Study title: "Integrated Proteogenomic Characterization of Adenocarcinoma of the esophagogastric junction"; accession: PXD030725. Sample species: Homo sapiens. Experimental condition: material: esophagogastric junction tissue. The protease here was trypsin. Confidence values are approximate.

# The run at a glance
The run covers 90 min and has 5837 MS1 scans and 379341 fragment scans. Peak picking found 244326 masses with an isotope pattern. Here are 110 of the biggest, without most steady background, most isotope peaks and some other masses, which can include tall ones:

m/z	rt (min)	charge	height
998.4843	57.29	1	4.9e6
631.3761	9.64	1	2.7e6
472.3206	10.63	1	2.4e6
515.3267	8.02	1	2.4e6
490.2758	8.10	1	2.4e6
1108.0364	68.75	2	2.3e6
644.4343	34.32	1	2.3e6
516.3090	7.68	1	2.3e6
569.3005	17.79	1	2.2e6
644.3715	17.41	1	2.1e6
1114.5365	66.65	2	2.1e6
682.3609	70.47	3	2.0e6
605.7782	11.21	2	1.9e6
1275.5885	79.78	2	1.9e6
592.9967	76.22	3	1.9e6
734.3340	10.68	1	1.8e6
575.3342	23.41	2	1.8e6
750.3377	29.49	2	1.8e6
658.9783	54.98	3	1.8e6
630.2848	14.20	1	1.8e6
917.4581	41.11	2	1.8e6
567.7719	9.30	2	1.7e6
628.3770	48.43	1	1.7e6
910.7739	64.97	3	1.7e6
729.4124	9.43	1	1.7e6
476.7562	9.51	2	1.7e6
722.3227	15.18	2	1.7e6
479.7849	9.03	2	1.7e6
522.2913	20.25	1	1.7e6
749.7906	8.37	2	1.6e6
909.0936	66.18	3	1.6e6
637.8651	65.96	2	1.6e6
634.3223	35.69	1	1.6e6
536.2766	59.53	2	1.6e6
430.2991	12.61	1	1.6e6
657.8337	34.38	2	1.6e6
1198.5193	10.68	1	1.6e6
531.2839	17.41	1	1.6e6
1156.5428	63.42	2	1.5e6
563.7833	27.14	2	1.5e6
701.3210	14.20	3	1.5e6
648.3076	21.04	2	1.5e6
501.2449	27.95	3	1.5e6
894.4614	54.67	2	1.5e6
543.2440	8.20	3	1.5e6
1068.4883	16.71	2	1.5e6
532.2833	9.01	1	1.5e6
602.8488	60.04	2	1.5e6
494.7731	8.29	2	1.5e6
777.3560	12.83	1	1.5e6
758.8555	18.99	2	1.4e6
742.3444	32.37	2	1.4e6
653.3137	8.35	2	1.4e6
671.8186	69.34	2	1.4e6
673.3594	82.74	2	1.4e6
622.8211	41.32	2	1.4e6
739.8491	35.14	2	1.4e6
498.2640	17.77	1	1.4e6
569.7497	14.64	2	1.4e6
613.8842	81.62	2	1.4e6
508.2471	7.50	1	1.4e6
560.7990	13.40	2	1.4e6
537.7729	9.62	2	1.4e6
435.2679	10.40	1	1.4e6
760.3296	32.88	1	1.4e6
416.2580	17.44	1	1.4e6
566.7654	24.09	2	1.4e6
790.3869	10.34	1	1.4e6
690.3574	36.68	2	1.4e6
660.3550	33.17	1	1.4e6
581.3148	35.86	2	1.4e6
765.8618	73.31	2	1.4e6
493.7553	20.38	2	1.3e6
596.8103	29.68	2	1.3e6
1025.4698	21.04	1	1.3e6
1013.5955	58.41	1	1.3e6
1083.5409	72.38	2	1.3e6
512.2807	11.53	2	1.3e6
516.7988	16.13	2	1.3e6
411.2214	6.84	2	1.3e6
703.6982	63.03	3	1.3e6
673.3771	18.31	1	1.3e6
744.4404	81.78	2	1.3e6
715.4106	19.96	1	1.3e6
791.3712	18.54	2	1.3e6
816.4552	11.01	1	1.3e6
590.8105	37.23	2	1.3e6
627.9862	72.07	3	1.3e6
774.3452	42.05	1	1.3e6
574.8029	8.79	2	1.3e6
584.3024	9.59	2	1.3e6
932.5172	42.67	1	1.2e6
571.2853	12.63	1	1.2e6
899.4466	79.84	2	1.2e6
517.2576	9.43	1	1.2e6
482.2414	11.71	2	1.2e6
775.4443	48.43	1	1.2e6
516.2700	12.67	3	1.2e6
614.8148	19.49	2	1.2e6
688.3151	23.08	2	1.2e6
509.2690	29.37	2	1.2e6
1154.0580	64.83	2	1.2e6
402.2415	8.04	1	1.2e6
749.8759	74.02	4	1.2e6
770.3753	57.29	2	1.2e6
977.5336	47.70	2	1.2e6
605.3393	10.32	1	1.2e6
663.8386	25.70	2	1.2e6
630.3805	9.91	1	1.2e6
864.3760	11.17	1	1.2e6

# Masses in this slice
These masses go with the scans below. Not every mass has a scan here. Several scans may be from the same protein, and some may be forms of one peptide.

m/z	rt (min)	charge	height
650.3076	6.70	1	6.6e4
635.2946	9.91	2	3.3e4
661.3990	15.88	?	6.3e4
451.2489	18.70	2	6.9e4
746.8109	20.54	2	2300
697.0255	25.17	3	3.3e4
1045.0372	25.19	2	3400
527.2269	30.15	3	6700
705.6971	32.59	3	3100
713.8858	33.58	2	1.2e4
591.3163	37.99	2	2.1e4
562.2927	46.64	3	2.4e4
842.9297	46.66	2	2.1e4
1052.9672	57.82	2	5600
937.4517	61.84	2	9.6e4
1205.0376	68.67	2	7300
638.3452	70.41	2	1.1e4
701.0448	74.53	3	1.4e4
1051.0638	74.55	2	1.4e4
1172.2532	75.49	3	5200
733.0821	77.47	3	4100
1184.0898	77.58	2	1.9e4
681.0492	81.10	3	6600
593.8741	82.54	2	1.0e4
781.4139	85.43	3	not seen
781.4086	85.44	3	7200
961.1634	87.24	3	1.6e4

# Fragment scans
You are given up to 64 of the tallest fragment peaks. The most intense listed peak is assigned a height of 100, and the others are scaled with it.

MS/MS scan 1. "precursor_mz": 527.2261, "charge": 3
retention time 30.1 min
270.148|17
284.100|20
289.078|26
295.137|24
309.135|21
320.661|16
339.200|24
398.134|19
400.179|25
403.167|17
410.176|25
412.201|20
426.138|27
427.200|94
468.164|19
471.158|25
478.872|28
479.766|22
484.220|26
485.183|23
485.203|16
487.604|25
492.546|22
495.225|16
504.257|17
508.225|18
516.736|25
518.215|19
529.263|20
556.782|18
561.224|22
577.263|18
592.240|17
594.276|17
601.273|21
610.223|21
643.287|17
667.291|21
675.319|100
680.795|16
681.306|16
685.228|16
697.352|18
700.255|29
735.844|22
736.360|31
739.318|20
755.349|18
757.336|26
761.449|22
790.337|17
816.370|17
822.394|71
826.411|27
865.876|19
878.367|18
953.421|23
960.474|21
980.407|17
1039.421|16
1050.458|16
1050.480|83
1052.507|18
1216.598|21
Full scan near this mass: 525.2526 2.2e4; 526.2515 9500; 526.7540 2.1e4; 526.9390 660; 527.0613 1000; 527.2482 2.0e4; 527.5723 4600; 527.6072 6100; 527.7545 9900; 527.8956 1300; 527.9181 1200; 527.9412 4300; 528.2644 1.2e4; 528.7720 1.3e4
Top hit: NDYHPMFFTHDR
Match confidence: 0.99
Protein: Engulfment and cell motility protein 2 (ELMO2, Q96JJ3)
Peak identities: 427.20 y3 | 675.32 y5 | 822.39 y6 | 953.42 y7 | 1050.48 y8 | 594.28 y9++ | 410.18 y3-NH3 | 516.74 y8-H2O++ | 667.29 y10-NH3++ | 610.22 b5-NH3 | 518.22 b8-NH3++ | 790.34 parent++

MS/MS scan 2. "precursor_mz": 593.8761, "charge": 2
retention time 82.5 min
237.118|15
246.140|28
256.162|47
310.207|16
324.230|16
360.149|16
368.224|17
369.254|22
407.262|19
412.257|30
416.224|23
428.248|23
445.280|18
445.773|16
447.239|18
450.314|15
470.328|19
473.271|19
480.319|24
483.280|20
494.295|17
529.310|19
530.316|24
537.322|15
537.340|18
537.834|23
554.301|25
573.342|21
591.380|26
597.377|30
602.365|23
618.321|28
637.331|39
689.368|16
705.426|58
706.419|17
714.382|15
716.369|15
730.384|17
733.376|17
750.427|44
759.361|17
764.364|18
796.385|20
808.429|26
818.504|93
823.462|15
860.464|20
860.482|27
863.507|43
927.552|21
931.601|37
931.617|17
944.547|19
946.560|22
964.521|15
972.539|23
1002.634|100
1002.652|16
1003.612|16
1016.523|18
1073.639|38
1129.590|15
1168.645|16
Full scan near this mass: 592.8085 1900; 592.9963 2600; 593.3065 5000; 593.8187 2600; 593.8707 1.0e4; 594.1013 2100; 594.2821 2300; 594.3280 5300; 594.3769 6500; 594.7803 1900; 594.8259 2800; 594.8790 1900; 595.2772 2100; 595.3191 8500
Top hit: AIALINALFLK
Match confidence: 0.99
Protein: Engulfment and cell motility protein 2 (ELMO2, Q96JJ3)
Peak identities: 407.26 y3 | 591.38 y5 | 705.43 y6 | 818.50 y7 | 931.60 y8 | 1002.63 y9 | 256.16 b3 | 369.25 b4 | 927.55 b9 | 445.28 int ALFL

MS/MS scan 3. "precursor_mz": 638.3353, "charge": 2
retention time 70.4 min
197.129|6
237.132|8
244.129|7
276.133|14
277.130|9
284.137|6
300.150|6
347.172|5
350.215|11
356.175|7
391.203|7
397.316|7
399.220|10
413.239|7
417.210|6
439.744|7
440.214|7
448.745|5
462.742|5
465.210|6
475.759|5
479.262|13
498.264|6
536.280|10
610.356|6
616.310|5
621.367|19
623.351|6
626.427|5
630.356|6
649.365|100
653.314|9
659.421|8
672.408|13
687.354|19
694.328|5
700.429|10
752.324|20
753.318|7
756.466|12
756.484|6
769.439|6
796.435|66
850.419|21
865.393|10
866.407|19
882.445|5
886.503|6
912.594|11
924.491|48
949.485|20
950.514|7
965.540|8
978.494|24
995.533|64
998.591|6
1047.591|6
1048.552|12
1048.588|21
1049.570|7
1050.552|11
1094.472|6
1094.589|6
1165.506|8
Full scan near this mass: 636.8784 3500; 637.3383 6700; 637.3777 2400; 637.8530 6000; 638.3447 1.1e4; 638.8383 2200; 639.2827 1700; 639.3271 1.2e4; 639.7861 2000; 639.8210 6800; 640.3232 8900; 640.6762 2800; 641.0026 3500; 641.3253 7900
Top hit: VHLEGIFQAVY
Match confidence: 0.99
Protein: Glycylpeptide N-tetradecanoyltransferase 1 (NMT1, P30419)
Peak identities: 237.13 b2 | 350.22 b3 | 479.26 b4 | 536.28 b5 | 649.37 b6 | 796.44 b7 | 924.49 b8 | 462.74 b8++ | 995.53 b9 | 498.26 b9++ | 1094.59 b10 | 978.49 b9-NH3 | 621.37 a6 | 276.13 int FQ | 347.17 int FQA | 413.24 int LEGI

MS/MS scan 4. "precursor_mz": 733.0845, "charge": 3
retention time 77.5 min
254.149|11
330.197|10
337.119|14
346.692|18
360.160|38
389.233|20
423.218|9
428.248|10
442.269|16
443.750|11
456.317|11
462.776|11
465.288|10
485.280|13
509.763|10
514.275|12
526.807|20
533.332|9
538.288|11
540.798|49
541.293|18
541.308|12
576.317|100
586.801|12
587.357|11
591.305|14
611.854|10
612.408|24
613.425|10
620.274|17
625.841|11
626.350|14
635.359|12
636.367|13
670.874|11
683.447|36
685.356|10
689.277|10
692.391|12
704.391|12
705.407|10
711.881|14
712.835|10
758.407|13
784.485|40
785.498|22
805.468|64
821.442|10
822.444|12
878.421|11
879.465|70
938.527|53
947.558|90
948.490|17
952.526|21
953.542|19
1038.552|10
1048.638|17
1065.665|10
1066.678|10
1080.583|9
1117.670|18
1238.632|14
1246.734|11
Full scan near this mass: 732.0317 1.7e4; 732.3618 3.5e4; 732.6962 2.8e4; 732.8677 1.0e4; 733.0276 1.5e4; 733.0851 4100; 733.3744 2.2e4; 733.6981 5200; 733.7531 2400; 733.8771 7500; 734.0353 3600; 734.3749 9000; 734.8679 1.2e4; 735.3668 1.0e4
Top hit: RVHLEGIFQAVYTAGVVLPK
Match confidence: 0.99
Protein: Glycylpeptide N-tetradecanoyltransferase 1 (NMT1, P30419)
Peak identities: 456.32 y4 | 612.41 y6 | 683.45 y7 | 784.49 y8 | 947.56 y9 | 1117.67 y11 | 635.36 b5 | 692.39 b6 | 346.69 b6++ | 805.47 b7 | 952.53 b8 | 1080.58 b9 | 540.80 b9++ | 576.32 b10++

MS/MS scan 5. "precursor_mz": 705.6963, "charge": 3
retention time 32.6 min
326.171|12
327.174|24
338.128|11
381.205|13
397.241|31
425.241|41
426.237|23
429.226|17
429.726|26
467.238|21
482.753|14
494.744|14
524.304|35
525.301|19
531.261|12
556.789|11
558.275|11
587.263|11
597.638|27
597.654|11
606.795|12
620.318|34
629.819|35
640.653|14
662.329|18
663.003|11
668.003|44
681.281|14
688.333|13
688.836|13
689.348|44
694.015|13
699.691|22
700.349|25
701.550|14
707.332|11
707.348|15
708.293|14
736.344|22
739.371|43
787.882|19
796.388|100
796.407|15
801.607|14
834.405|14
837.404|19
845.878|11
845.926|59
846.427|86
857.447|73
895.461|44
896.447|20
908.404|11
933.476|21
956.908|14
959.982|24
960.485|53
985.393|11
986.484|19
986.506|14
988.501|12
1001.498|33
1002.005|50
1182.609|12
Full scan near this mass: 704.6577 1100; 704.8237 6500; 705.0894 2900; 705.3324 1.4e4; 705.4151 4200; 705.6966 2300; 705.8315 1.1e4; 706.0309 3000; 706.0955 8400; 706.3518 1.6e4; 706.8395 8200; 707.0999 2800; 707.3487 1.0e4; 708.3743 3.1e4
Top hit: [Delta:H(2)C(2)]-LGEVVNTHGPVEPDKDNIR
Match confidence: 0.55
Protein: Glycylpeptide N-tetradecanoyltransferase 1 (NMT1, P30419), if the peptide is right
Peak identities: 857.45 y7 | 429.23 y7++ | 986.48 y8 | 1182.61 y10 | 620.32 y11++ | 739.37 y13++ | 796.39 y14++ | 845.93 y15++ | 895.46 y16++ | 959.98 y17++ | 988.50 y18++ | 326.17 b3 | 425.24 b4 | 524.30 b5 | 933.48 b9 | 467.24 b9++ | 629.82 b12++ | 787.88 y14-NH3++ | 837.40 y15-NH3++ | 429.73 b8-H2O++ | 556.79 b11-NH3++ | 397.24 a4 | 699.69 parent-H2O+++ | 846.43 y15++ M+1 | 960.49 y17++ M+1

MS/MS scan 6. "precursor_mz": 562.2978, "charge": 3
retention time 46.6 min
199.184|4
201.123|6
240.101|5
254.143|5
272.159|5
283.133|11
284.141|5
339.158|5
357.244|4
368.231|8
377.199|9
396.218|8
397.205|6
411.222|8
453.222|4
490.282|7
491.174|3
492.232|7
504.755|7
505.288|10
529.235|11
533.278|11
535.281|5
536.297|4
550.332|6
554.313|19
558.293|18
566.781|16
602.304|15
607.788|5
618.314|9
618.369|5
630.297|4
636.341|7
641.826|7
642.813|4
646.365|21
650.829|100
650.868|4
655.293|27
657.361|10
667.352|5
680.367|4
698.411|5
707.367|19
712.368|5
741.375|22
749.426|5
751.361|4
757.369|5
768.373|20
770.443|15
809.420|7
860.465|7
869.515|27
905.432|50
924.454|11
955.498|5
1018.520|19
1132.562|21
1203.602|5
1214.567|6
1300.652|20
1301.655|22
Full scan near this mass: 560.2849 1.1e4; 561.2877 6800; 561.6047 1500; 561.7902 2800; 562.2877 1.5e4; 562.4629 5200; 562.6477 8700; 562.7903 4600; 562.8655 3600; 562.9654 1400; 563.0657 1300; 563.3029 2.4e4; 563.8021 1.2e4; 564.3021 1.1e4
Top hit: ISAIPANIHIYDTEK
Match confidence: 0.99
Protein: Glycylpeptide N-tetradecanoyltransferase 1 (NMT1, P30419)
Peak identities: 377.20 y3 | 492.23 y4 | 655.29 y5 | 768.37 y6 | 905.43 y7 | 453.22 y7++ | 1018.52 y8 | 1132.56 y9 | 566.78 y9++ | 1203.60 y10 | 602.30 y10++ | 1300.65 y11 | 650.83 y11++ | 707.37 y12++ | 201.12 b2 | 272.16 b3 | 751.36 y6-NH3 | 641.83 y11-H2O++ | 646.37 int PANIHI | 1301.66 y11 M+1

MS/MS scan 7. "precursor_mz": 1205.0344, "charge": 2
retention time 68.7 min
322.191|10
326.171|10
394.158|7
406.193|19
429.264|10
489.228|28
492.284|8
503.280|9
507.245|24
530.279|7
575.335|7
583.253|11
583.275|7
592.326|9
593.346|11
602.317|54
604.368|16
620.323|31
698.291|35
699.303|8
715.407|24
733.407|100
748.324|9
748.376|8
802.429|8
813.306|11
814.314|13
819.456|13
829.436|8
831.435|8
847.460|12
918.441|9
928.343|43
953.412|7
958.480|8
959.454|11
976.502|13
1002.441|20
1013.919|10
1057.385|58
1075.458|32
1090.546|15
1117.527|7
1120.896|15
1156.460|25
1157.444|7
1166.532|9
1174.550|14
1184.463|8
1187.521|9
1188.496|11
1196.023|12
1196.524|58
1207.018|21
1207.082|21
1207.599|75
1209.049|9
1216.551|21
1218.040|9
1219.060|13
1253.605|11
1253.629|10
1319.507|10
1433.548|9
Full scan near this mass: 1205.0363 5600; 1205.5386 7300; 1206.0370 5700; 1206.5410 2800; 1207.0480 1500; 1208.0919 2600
Top hit: ELYTLLNENYVEDDDNM[Oxidation]FR
Match confidence: 0.99
Protein: Glycylpeptide N-tetradecanoyltransferase 1 (NMT1, P30419) (or a close relative)
Peak identities: 322.19 y2 | 583.28 y4 | 698.29 y5 | 813.31 y6 | 928.34 y7 | 1057.39 y8 | 1156.46 y9 | 1319.51 y10 | 1433.55 y11 | 1002.44 y16++ | 406.19 b3 | 507.25 b4 | 620.32 b5 | 733.41 b6 | 847.46 b7 | 976.50 b8 | 1090.55 b9 | 1253.61 b10 | 1075.46 y17-NH3++ | 489.23 b4-H2O | 602.32 b5-H2O | 715.41 b6-H2O | 829.44 b7-H2O | 958.48 b8-H2O | 959.45 b8-NH3 | 819.46 a7 | 1196.02 parent-H2O++ | 1196.52 parent-NH3++

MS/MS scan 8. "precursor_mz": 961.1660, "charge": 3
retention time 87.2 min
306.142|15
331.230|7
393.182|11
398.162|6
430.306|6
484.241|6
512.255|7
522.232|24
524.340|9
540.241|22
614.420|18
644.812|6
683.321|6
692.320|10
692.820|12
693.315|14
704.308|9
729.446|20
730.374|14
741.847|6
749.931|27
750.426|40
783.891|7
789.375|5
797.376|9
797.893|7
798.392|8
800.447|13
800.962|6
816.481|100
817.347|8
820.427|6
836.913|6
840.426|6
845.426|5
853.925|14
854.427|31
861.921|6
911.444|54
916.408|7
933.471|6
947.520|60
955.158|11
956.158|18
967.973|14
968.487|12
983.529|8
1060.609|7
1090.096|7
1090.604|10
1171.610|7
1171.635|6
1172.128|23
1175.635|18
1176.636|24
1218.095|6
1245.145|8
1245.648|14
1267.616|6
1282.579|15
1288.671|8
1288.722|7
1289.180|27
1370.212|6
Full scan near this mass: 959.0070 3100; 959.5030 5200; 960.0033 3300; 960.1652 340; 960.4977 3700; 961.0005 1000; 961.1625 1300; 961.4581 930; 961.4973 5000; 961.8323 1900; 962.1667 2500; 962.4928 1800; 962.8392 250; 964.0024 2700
Top hit: AAYSFYNVHTQTPLLDLMSDALVLAK
Match confidence: 0.99
Protein: Glycylpeptide N-tetradecanoyltransferase 1 (NMT1, P30419)
Peak identities: 331.23 y3 | 430.31 y4 | 614.42 y6 | 729.45 y7 | 816.48 y8 | 947.52 y9 | 1060.61 y10 | 1175.64 y11 | 1288.72 y12 | 749.93 y14++ | 800.45 y15++ | 983.53 y18++ | 1090.10 y20++ | 1171.64 y21++ | 1245.15 y22++ | 1288.67 y23++ | 1370.21 y24++ | 306.14 b3 | 393.18 b4 | 540.24 b5 | 817.35 b7 | 916.41 b8 | 1282.58 b11 | 692.32 b12++ | 797.38 b14++ | 853.93 b15++ | 911.44 b16++ | 967.97 b17++ | 522.23 b5-H2O | 683.32 b12-H2O++ | 845.43 b15-NH3++ | 1218.10 b22-NH3++ | 1267.62 b23-NH3++ | 955.16 parent-H2O+++ | 692.82 b12++ M+1 | 693.32 b12++ M+2 | 750.43 y14++ M+1 | 1090.60 y20++ M+1 | 1176.64 y11 M+1 | 1245.65 y22++ M+1

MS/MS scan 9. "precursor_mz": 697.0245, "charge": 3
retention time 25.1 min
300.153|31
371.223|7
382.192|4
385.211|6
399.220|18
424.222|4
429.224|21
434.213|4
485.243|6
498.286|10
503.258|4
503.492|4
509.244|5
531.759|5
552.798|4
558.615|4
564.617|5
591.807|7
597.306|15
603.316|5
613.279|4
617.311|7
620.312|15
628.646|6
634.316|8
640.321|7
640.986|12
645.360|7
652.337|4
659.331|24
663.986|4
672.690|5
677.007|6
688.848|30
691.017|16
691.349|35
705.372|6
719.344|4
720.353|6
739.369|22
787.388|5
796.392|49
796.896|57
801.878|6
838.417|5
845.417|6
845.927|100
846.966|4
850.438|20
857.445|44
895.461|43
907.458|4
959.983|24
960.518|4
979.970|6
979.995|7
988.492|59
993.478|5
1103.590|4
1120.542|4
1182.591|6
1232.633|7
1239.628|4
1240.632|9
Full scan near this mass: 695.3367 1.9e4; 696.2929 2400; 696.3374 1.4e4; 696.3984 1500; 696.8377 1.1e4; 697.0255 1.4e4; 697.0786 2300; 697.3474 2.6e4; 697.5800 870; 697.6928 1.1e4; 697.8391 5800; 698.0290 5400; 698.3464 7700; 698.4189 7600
Top hit: LGEVVNTHGPVEPDKDNIR
Match confidence: 0.99
Protein: Glycylpeptide N-tetradecanoyltransferase 1 (NMT1, P30419)
Peak identities: 645.36 y5 | 857.45 y7 | 429.22 y7++ | 1182.59 y10 | 591.81 y10++ | 1239.63 y11 | 620.31 y11++ | 688.85 y12++ | 739.37 y13++ | 796.39 y14++ | 845.93 y15++ | 895.46 y16++ | 597.31 y16+++ | 959.98 y17++ | 640.32 y17+++ | 988.49 y18++ | 659.33 y18+++ | 300.15 b3 | 399.22 b4 | 498.29 b5 | 850.44 b8 | 907.46 b9 | 1103.59 b11 | 1232.63 b12 | 787.39 y14-H2O++ | 979.97 y18-NH3++ | 691.02 parent-H2O+++ | 691.35 parent-NH3+++ | 796.90 y14++ M+1

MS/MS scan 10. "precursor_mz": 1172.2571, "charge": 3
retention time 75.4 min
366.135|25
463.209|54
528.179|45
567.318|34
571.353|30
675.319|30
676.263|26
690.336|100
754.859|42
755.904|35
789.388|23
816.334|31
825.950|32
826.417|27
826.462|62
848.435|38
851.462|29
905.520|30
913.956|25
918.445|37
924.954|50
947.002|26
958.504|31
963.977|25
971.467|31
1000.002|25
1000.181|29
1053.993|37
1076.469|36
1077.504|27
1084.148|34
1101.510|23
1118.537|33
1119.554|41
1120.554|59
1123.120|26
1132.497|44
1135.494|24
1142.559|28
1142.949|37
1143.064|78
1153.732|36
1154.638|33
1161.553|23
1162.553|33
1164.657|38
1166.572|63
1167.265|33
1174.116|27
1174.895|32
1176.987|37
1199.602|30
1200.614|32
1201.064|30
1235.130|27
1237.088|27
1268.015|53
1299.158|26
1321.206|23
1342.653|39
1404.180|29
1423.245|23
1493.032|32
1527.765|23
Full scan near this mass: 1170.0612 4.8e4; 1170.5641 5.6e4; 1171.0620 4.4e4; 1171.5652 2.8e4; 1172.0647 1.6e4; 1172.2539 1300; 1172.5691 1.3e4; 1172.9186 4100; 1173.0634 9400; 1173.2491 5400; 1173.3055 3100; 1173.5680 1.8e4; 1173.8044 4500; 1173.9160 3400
Top hit: TIGTKPVAHIDQFTADMLGSAELAEEVNLN[Deamidated]GSGK
Match confidence: 0.75
Protein: T-complex protein 1 subunit delta (CCT4, P50991), if the peptide is right
Peak identities: 463.21 y5 | 690.34 y7 | 918.45 y9 | 1118.54 y11 | 1053.99 y21++ | 905.52 b9 | 567.32 b11++ | 848.44 b16++ | 913.96 b17++ | 1142.56 b22++ | 1299.16 b25++ | 1101.51 y11-NH3 | 1342.65 y13-H2O | 1404.18 b27-H2O++ | 1166.57 parent-NH3+++

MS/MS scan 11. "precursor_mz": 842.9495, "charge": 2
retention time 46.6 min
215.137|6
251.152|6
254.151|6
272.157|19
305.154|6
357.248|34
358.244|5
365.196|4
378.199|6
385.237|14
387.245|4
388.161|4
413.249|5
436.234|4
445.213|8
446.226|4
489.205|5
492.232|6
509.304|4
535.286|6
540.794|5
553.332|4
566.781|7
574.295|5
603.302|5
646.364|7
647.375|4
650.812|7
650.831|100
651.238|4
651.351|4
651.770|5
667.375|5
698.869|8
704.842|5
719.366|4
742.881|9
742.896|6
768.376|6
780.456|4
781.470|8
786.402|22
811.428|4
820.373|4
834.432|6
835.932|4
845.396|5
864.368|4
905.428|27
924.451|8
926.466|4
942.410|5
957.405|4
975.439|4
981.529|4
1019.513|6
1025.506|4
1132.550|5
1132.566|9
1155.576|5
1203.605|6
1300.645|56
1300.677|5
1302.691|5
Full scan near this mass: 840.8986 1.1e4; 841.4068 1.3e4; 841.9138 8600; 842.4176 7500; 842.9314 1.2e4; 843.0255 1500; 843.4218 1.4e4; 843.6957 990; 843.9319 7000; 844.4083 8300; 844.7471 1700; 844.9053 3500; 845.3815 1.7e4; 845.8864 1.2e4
Same neutral mass as scan 6, at another charge and at about the same time. Recurring here: that scan's y4, y6, y7, y9, y9++, y10, y11 and y11++.
Top hit: ISAIPANIHIYDTEK
Match confidence: 0.99
Protein: Glycylpeptide N-tetradecanoyltransferase 1 (NMT1, P30419)
Peak identities: 492.23 y4 | 768.38 y6 | 905.43 y7 | 1132.57 y9 | 566.78 y9++ | 1203.61 y10 | 1300.65 y11 | 650.83 y11++ | 742.90 y13++ | 786.40 y14++ | 272.16 b3 | 553.33 b6 | 667.38 b7 | 780.46 b8 | 698.87 y12-NH3++ | 254.15 b3-H2O | 834.43 parent-NH3++ | 646.36 int PANIHI

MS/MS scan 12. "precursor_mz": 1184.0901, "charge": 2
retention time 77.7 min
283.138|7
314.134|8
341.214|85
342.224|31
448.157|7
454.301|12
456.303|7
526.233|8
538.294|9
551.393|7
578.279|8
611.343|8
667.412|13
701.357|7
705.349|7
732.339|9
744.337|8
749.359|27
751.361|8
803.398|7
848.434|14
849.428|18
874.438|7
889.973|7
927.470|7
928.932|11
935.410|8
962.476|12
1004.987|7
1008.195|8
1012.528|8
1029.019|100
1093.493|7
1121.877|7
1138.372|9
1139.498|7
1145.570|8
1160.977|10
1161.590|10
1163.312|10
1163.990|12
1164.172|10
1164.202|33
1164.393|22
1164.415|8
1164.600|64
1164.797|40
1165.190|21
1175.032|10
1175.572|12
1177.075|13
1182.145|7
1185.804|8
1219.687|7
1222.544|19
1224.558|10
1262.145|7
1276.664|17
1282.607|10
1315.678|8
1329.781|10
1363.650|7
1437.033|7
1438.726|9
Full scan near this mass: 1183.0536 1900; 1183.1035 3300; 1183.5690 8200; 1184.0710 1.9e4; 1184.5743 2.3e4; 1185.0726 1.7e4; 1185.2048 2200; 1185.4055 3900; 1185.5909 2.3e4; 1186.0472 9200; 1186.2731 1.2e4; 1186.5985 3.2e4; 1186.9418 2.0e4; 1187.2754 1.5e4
Top hit: YFPAGNVVNEGFFEENVLPPK
Match confidence: 0.90
Protein: Golgi-associated plant pathogenesis-related protein 1 (GLIPR2, Q9H4G4)
Peak identities: 341.21 y3 | 454.30 y4 | 667.41 y6 | 1276.66 y11 | 1029.02 y19++ | 749.36 b7 | 848.43 b8 | 962.48 b9 | 751.36 y13-H2O++ | 732.34 b7-NH3 | 1175.57 parent-NH3++ | 538.29 int PAGNVV

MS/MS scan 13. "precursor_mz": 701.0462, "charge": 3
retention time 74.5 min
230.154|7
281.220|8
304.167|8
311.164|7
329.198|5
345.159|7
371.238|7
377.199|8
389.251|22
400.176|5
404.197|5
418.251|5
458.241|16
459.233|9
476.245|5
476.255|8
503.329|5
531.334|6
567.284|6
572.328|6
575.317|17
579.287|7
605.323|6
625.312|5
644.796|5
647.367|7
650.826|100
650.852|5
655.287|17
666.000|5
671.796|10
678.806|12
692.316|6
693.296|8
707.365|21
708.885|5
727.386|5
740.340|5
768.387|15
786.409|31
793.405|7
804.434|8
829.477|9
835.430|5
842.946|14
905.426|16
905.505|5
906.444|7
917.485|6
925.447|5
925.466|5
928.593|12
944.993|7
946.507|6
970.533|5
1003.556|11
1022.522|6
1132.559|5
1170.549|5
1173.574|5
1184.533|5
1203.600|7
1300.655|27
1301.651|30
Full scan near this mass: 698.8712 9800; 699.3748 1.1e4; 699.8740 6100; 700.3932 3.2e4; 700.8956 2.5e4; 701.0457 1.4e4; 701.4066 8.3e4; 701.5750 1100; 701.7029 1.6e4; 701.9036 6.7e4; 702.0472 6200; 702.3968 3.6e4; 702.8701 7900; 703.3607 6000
Against scan 11, this peptide measures about 416.23 Da heavier. Shared peaks include that scan's y6, y7, y9, y10, y11, y11++ and y14++.
Top hit: LVGFISAIPANIHIYDTEK
Match confidence: 0.99
Protein: Glycylpeptide N-tetradecanoyltransferase 1 (NMT1, P30419)
Peak identities: 377.20 y3 | 655.29 y5 | 768.39 y6 | 905.43 y7 | 1132.56 y9 | 1203.60 y10 | 1300.66 y11 | 650.83 y11++ | 707.37 y12++ | 786.41 y14++ | 842.95 y15++ | 944.99 y17++ | 304.17 int VGF | 1301.65 y11 M+1

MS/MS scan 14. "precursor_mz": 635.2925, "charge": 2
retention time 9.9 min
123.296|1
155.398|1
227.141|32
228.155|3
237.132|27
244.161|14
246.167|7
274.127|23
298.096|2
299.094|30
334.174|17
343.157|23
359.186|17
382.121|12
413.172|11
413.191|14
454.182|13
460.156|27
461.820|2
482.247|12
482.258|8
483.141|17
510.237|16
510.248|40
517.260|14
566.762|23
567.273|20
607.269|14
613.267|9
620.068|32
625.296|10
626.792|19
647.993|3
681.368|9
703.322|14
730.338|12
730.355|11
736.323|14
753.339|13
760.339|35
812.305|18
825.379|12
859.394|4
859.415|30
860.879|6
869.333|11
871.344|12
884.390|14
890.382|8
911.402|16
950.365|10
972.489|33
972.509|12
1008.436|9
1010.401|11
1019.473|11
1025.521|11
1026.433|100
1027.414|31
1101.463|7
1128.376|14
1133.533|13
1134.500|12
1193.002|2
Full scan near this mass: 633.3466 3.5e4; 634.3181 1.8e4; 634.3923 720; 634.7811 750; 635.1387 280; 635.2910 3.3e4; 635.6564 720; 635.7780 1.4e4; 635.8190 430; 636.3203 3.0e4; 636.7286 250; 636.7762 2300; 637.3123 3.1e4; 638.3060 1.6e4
Top hit: HC[Carbamidomethyl]LVGGEASDPK
Match confidence: 0.99
Protein: Galactose-3-O-sulfotransferase 4 (GAL3ST4, Q96RP7)
Peak identities: 244.16 y2 | 359.19 y3 | 517.26 y5 | 703.32 y7 | 760.34 y8 | 859.42 y9 | 972.51 y10 | 566.76 y11++ | 298.10 b2 | 510.25 b4 | 567.27 b5 | 753.34 b7 | 911.40 b9 | 1026.43 b10 | 227.14 y2-NH3 | 343.16 y7-H2O++ | 1008.44 b10-H2O | 626.79 parent-NH3++

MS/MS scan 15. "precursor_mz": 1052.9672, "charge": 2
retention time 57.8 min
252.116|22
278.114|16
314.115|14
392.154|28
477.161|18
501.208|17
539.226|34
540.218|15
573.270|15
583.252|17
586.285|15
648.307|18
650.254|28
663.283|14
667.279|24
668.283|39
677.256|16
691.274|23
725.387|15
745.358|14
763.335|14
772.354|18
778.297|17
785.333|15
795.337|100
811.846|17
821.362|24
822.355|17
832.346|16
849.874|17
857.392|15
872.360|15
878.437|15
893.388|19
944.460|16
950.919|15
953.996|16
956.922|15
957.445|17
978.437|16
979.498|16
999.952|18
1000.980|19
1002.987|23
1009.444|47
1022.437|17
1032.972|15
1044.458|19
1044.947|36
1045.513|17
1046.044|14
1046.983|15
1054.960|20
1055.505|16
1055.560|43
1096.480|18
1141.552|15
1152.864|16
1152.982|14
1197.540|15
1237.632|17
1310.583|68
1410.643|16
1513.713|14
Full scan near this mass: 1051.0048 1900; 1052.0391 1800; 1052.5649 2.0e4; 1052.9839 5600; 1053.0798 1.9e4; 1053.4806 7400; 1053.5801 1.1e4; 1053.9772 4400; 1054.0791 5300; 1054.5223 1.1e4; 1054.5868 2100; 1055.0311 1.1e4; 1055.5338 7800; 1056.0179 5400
Top hit: NYNFQQPGFTSGTGHFTAM
Match confidence: 0.99
Protein: Golgi-associated plant pathogenesis-related protein 1 (GLIPR2, Q9H4G4)
Peak identities: 663.28 y6 | 821.36 y8 | 1009.44 y10 | 1310.58 y13 | 857.39 y16++ | 278.11 b2 | 392.15 b3 | 539.23 b4 | 667.28 b5 | 795.34 b6 | 1096.48 b9 | 1197.54 b10 | 978.44 b18++ | 650.25 b5-NH3 | 1044.46 parent-NH3++

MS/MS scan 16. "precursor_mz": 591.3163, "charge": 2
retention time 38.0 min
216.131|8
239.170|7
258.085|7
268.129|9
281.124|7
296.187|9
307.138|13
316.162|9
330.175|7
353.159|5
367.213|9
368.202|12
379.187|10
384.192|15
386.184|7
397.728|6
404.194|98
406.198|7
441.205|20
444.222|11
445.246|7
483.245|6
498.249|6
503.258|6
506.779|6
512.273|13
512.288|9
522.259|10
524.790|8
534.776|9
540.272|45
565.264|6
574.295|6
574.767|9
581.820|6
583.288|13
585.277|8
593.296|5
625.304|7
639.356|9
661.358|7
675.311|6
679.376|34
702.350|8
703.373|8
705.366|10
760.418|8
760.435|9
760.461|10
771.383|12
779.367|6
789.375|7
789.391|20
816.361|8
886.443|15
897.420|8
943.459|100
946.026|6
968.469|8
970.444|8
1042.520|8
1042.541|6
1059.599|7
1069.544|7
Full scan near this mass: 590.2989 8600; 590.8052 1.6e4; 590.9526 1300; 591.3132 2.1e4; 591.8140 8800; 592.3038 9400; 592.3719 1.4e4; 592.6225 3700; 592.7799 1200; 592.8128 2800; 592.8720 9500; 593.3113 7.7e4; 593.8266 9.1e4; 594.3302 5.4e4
Top hit: not identified

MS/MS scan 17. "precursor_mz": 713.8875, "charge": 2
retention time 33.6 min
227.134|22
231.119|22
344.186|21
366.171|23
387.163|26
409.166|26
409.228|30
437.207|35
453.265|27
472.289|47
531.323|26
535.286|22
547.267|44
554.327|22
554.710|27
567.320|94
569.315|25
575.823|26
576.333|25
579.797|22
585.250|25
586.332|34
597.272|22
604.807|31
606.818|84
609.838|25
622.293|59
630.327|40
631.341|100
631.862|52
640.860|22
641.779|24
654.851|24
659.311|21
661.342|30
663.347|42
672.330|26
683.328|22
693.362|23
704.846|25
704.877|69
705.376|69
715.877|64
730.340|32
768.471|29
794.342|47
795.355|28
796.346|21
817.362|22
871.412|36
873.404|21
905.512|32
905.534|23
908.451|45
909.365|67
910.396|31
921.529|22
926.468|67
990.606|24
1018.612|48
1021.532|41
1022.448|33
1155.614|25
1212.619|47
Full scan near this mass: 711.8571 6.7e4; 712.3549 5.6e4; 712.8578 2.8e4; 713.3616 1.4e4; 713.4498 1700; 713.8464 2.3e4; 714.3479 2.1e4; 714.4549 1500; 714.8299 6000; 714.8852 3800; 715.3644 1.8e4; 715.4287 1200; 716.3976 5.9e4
Top hit: TIGTKPVAHIDQF
Match confidence: 0.99
Protein: T-complex protein 1 subunit delta (CCT4, P50991)
Peak identities: 409.17 y3 | 659.31 y5 | 730.34 y6 | 926.47 y8 | 1155.61 y10 | 1212.62 y11 | 606.82 y11++ | 663.35 y12++ | 768.47 b8 | 905.51 b9 | 453.27 b9++ | 1018.61 b10 | 567.32 b11++ | 631.34 b12++ | 908.45 y8-H2O | 569.32 y10-H2O++ | 654.85 y12-NH3++ | 990.61 a10 | 704.88 parent-H2O++ | 705.38 parent-NH3++

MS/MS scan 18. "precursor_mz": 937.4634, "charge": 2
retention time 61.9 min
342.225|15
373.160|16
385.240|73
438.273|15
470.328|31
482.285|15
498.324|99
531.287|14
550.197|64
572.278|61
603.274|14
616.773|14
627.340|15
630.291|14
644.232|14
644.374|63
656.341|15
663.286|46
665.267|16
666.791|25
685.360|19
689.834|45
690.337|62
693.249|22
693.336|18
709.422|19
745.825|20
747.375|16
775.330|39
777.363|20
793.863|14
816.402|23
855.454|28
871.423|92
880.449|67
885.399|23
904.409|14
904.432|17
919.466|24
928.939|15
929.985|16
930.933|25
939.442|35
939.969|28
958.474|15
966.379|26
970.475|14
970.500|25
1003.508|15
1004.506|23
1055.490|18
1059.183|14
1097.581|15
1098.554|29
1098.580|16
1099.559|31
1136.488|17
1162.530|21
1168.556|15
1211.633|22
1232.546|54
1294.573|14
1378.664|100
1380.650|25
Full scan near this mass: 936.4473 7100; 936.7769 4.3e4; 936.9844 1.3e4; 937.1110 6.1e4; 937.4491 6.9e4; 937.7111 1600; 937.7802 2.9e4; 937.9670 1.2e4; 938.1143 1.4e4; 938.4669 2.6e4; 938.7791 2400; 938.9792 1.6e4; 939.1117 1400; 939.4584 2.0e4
Top hit: M[Oxidation]LC[Carbamidomethyl]EILQVGELPNEGR
Match confidence: 0.90
Protein: Engulfment and cell motility protein 2 (ELMO2, Q96JJ3)
Peak identities: 572.28 y5 | 685.36 y6 | 871.42 y8 | 970.50 y9 | 1098.55 y10 | 1211.63 y11 | 550.20 b4 | 663.29 b5 | 904.43 b7 | 1003.51 b8 | 928.94 parent-NH3++ | 1099.56 y10 M+1

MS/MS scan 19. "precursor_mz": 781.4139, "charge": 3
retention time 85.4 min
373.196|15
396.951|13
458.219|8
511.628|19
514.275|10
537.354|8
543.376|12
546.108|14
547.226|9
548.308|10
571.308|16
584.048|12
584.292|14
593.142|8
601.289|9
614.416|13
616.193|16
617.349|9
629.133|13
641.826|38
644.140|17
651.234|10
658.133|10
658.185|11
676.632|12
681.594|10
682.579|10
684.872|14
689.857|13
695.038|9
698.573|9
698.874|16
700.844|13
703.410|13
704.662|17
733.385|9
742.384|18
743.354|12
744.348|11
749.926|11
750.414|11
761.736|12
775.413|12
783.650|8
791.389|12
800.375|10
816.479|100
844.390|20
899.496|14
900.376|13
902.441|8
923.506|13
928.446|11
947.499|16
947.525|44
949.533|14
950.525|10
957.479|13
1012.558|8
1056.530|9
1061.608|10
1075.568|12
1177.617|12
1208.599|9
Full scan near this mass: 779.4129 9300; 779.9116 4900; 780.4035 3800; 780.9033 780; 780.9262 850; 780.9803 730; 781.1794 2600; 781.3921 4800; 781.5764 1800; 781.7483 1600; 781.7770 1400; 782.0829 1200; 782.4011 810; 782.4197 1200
Compared with scan 8, the neutral mass is about 539.26 Da lighter. The peaks in common include scan 8's y6, y8, y9 and y14++. Shifted by that mass, divided by the ion's charge: that scan's b16++ to 641.83 (b11++ here).
Top hit: YNVHTQTPLLDLMSDALVLAK
Match confidence: 0.90
Protein: Glycylpeptide N-tetradecanoyltransferase 1 (NMT1, P30419)
Peak identities: 543.38 y5 | 614.42 y6 | 816.48 y8 | 947.53 y9 | 749.93 y14++ | 743.35 b6 | 844.39 b7 | 641.83 b11++ | 689.86 b12-NH3++ | 775.41 parent-H2O+++

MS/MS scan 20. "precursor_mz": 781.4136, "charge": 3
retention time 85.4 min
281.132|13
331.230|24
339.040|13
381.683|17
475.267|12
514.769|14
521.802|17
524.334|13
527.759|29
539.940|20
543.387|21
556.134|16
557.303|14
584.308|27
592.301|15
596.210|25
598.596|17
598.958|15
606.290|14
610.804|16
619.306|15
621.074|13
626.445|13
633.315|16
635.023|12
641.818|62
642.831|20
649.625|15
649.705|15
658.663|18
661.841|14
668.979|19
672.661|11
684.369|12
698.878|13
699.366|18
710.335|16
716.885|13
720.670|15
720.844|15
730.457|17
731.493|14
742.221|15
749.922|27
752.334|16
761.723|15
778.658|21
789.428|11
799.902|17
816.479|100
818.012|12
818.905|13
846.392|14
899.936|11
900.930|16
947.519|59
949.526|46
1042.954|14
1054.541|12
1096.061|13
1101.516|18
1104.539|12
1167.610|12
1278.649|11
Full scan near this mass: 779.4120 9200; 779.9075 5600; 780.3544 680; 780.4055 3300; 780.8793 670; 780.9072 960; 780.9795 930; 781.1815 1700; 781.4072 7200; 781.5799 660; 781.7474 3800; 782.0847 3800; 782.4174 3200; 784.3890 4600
Same precursor as scan 19 and at about the same time. Shared peaks include that scan's b11++, y5, y8, y9 and y14++.
Top hit: YNVHTQTPLLDLMSDALVLAK
Match confidence: 0.90
Protein: Glycylpeptide N-tetradecanoyltransferase 1 (NMT1, P30419)
Peak identities: 331.23 y3 | 543.39 y5 | 816.48 y8 | 947.52 y9 | 749.92 y14++ | 1054.54 b9 | 527.76 b9++ | 1167.61 b10 | 584.31 b10++ | 641.82 b11++ | 521.80 y10-H2O++ | 633.32 b11-NH3++

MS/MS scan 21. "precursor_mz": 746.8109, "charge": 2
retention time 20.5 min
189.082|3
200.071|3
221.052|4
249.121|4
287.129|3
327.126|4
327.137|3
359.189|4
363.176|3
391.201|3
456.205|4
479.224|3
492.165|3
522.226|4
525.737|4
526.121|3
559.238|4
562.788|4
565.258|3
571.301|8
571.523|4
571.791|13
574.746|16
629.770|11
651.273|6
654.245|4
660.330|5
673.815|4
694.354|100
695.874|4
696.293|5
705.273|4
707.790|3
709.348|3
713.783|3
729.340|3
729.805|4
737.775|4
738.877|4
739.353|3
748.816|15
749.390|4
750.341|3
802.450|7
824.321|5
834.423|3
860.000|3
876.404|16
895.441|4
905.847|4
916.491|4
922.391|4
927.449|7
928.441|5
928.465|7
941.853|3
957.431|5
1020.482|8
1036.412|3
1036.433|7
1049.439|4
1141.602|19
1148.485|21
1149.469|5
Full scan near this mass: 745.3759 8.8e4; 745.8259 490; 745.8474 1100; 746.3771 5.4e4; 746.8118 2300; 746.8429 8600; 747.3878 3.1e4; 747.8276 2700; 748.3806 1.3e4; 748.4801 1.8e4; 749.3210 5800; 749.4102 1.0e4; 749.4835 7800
Top hit: DTQPEDGVEMDTR
Match confidence: 0.99
Protein: Leukocyte immunoglobulin-like receptor subfamily B member 2 (LILRB2, Q8N423)
Peak identities: 522.23 y4 | 651.27 y5 | 750.34 y6 | 922.39 y8 | 1148.49 y10 | 574.75 y10++ | 629.77 y11-H2O++ | 327.13 b3-H2O

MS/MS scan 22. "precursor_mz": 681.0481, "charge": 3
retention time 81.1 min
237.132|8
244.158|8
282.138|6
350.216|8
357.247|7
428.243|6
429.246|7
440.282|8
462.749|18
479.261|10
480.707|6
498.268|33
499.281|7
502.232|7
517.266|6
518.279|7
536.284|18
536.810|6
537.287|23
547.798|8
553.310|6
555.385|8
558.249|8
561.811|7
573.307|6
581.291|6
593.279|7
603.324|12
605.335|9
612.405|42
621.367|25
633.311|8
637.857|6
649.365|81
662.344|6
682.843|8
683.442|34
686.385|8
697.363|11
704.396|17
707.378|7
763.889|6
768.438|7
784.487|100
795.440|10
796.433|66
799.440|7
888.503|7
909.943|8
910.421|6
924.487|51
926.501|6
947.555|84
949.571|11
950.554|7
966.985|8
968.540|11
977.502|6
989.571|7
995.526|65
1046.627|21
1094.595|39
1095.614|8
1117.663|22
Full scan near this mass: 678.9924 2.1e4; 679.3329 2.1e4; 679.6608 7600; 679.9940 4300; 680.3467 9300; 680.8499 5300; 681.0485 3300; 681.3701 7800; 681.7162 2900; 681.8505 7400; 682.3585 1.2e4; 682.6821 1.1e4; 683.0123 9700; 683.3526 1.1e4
Against scan 4, this peptide measures about 156.11 Da lighter. Recurring here: that scan's y6, y7, y8, y9 and y11. Shifted by that mass: that scan's b5 to 479.26 (b4 here), b6 to 536.28 (b5 here), b7 to 649.37 (b6 here), b8 to 796.43 (b7 here), b9 to 924.49 (b8 here).
Top hit: VHLEGIFQAVYTAGVVLPK
Match confidence: 0.99
Protein: Glycylpeptide N-tetradecanoyltransferase 1 (NMT1, P30419)
Peak identities: 357.25 y3 | 555.39 y5 | 612.41 y6 | 683.44 y7 | 784.49 y8 | 947.56 y9 | 1046.63 y10 | 1117.66 y11 | 237.13 b2 | 350.22 b3 | 479.26 b4 | 536.28 b5 | 649.37 b6 | 796.43 b7 | 924.49 b8 | 462.75 b8++ | 995.53 b9 | 498.27 b9++ | 1094.60 b10 | 547.80 b10++ | 518.28 b5-H2O | 977.50 b9-H2O | 621.37 a6 | 768.44 a7

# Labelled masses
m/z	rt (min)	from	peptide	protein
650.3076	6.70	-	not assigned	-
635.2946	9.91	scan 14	HC[Carbamidomethyl]LVGGEASDPK	GAL3ST4
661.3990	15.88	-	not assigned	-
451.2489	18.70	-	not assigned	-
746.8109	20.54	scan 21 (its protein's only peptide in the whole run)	DTQPEDGVEMDTR	LILRB2 (rests on one peptide)
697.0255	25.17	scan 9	LGEVVNTHGPVEPDKDNIR	NMT1
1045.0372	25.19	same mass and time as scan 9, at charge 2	LGEVVNTHGPVEPDKDNIR	NMT1
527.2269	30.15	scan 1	NDYHPMFFTHDR	ELMO2
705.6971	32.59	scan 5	[Delta:H(2)C(2)]-LGEVVNTHGPVEPDKDNIR (uncertain)	NMT1, if the peptide is right
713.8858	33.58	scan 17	TIGTKPVAHIDQF	CCT4
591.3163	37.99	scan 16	not assigned	-
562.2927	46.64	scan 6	ISAIPANIHIYDTEK	NMT1
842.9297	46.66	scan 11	ISAIPANIHIYDTEK	NMT1
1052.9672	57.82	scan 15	NYNFQQPGFTSGTGHFTAM	GLIPR2
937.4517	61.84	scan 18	M[Oxidation]LC[Carbamidomethyl]EILQVGELPNEGR	ELMO2
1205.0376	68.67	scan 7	ELYTLLNENYVEDDDNM[Oxidation]FR	NMT1 (or a close relative)
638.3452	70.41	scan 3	VHLEGIFQAVY	NMT1
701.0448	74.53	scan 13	LVGFISAIPANIHIYDTEK	NMT1
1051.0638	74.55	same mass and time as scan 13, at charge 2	LVGFISAIPANIHIYDTEK	NMT1
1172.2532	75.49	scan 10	TIGTKPVAHIDQFTADMLGSAELAEEVNLN[Deamidated]GSGK (uncertain)	CCT4, if the peptide is right
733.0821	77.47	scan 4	RVHLEGIFQAVYTAGVVLPK	NMT1
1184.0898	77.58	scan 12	YFPAGNVVNEGFFEENVLPPK	GLIPR2
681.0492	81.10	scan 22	VHLEGIFQAVYTAGVVLPK	NMT1
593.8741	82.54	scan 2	AIALINALFLK	ELMO2
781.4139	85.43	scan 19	YNVHTQTPLLDLMSDALVLAK	NMT1
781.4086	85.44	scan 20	YNVHTQTPLLDLMSDALVLAK	NMT1
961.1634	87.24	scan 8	AAYSFYNVHTQTPLLDLMSDALVLAK	NMT1

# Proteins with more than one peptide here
- Scans 1, 2 and 18: 3 peptides of Engulfment and cell motility protein 2 (ELMO2, Q96JJ3). These scans cover residues 235-245 and 416-443 of its 720 residues.
- Scans 3, 4, 6, 7, 8, 9, 11, 13, 19, 20 and 22: 9 peptides of Glycylpeptide N-tetradecanoyltransferase 1 (NMT1, P30419). These scans cover residues 128-146, 171-189, 222-240, 270-289 and 418-443 of its 496 residues. 1 of the peptides could also come from a close relative. Scan 5 may belong here too.
- Scans 12 and 15: 2 peptides of Golgi-associated plant pathogenesis-related protein 1 (GLIPR2, Q9H4G4). These scans cover residues 89-107 and 133-153 of its 154 residues.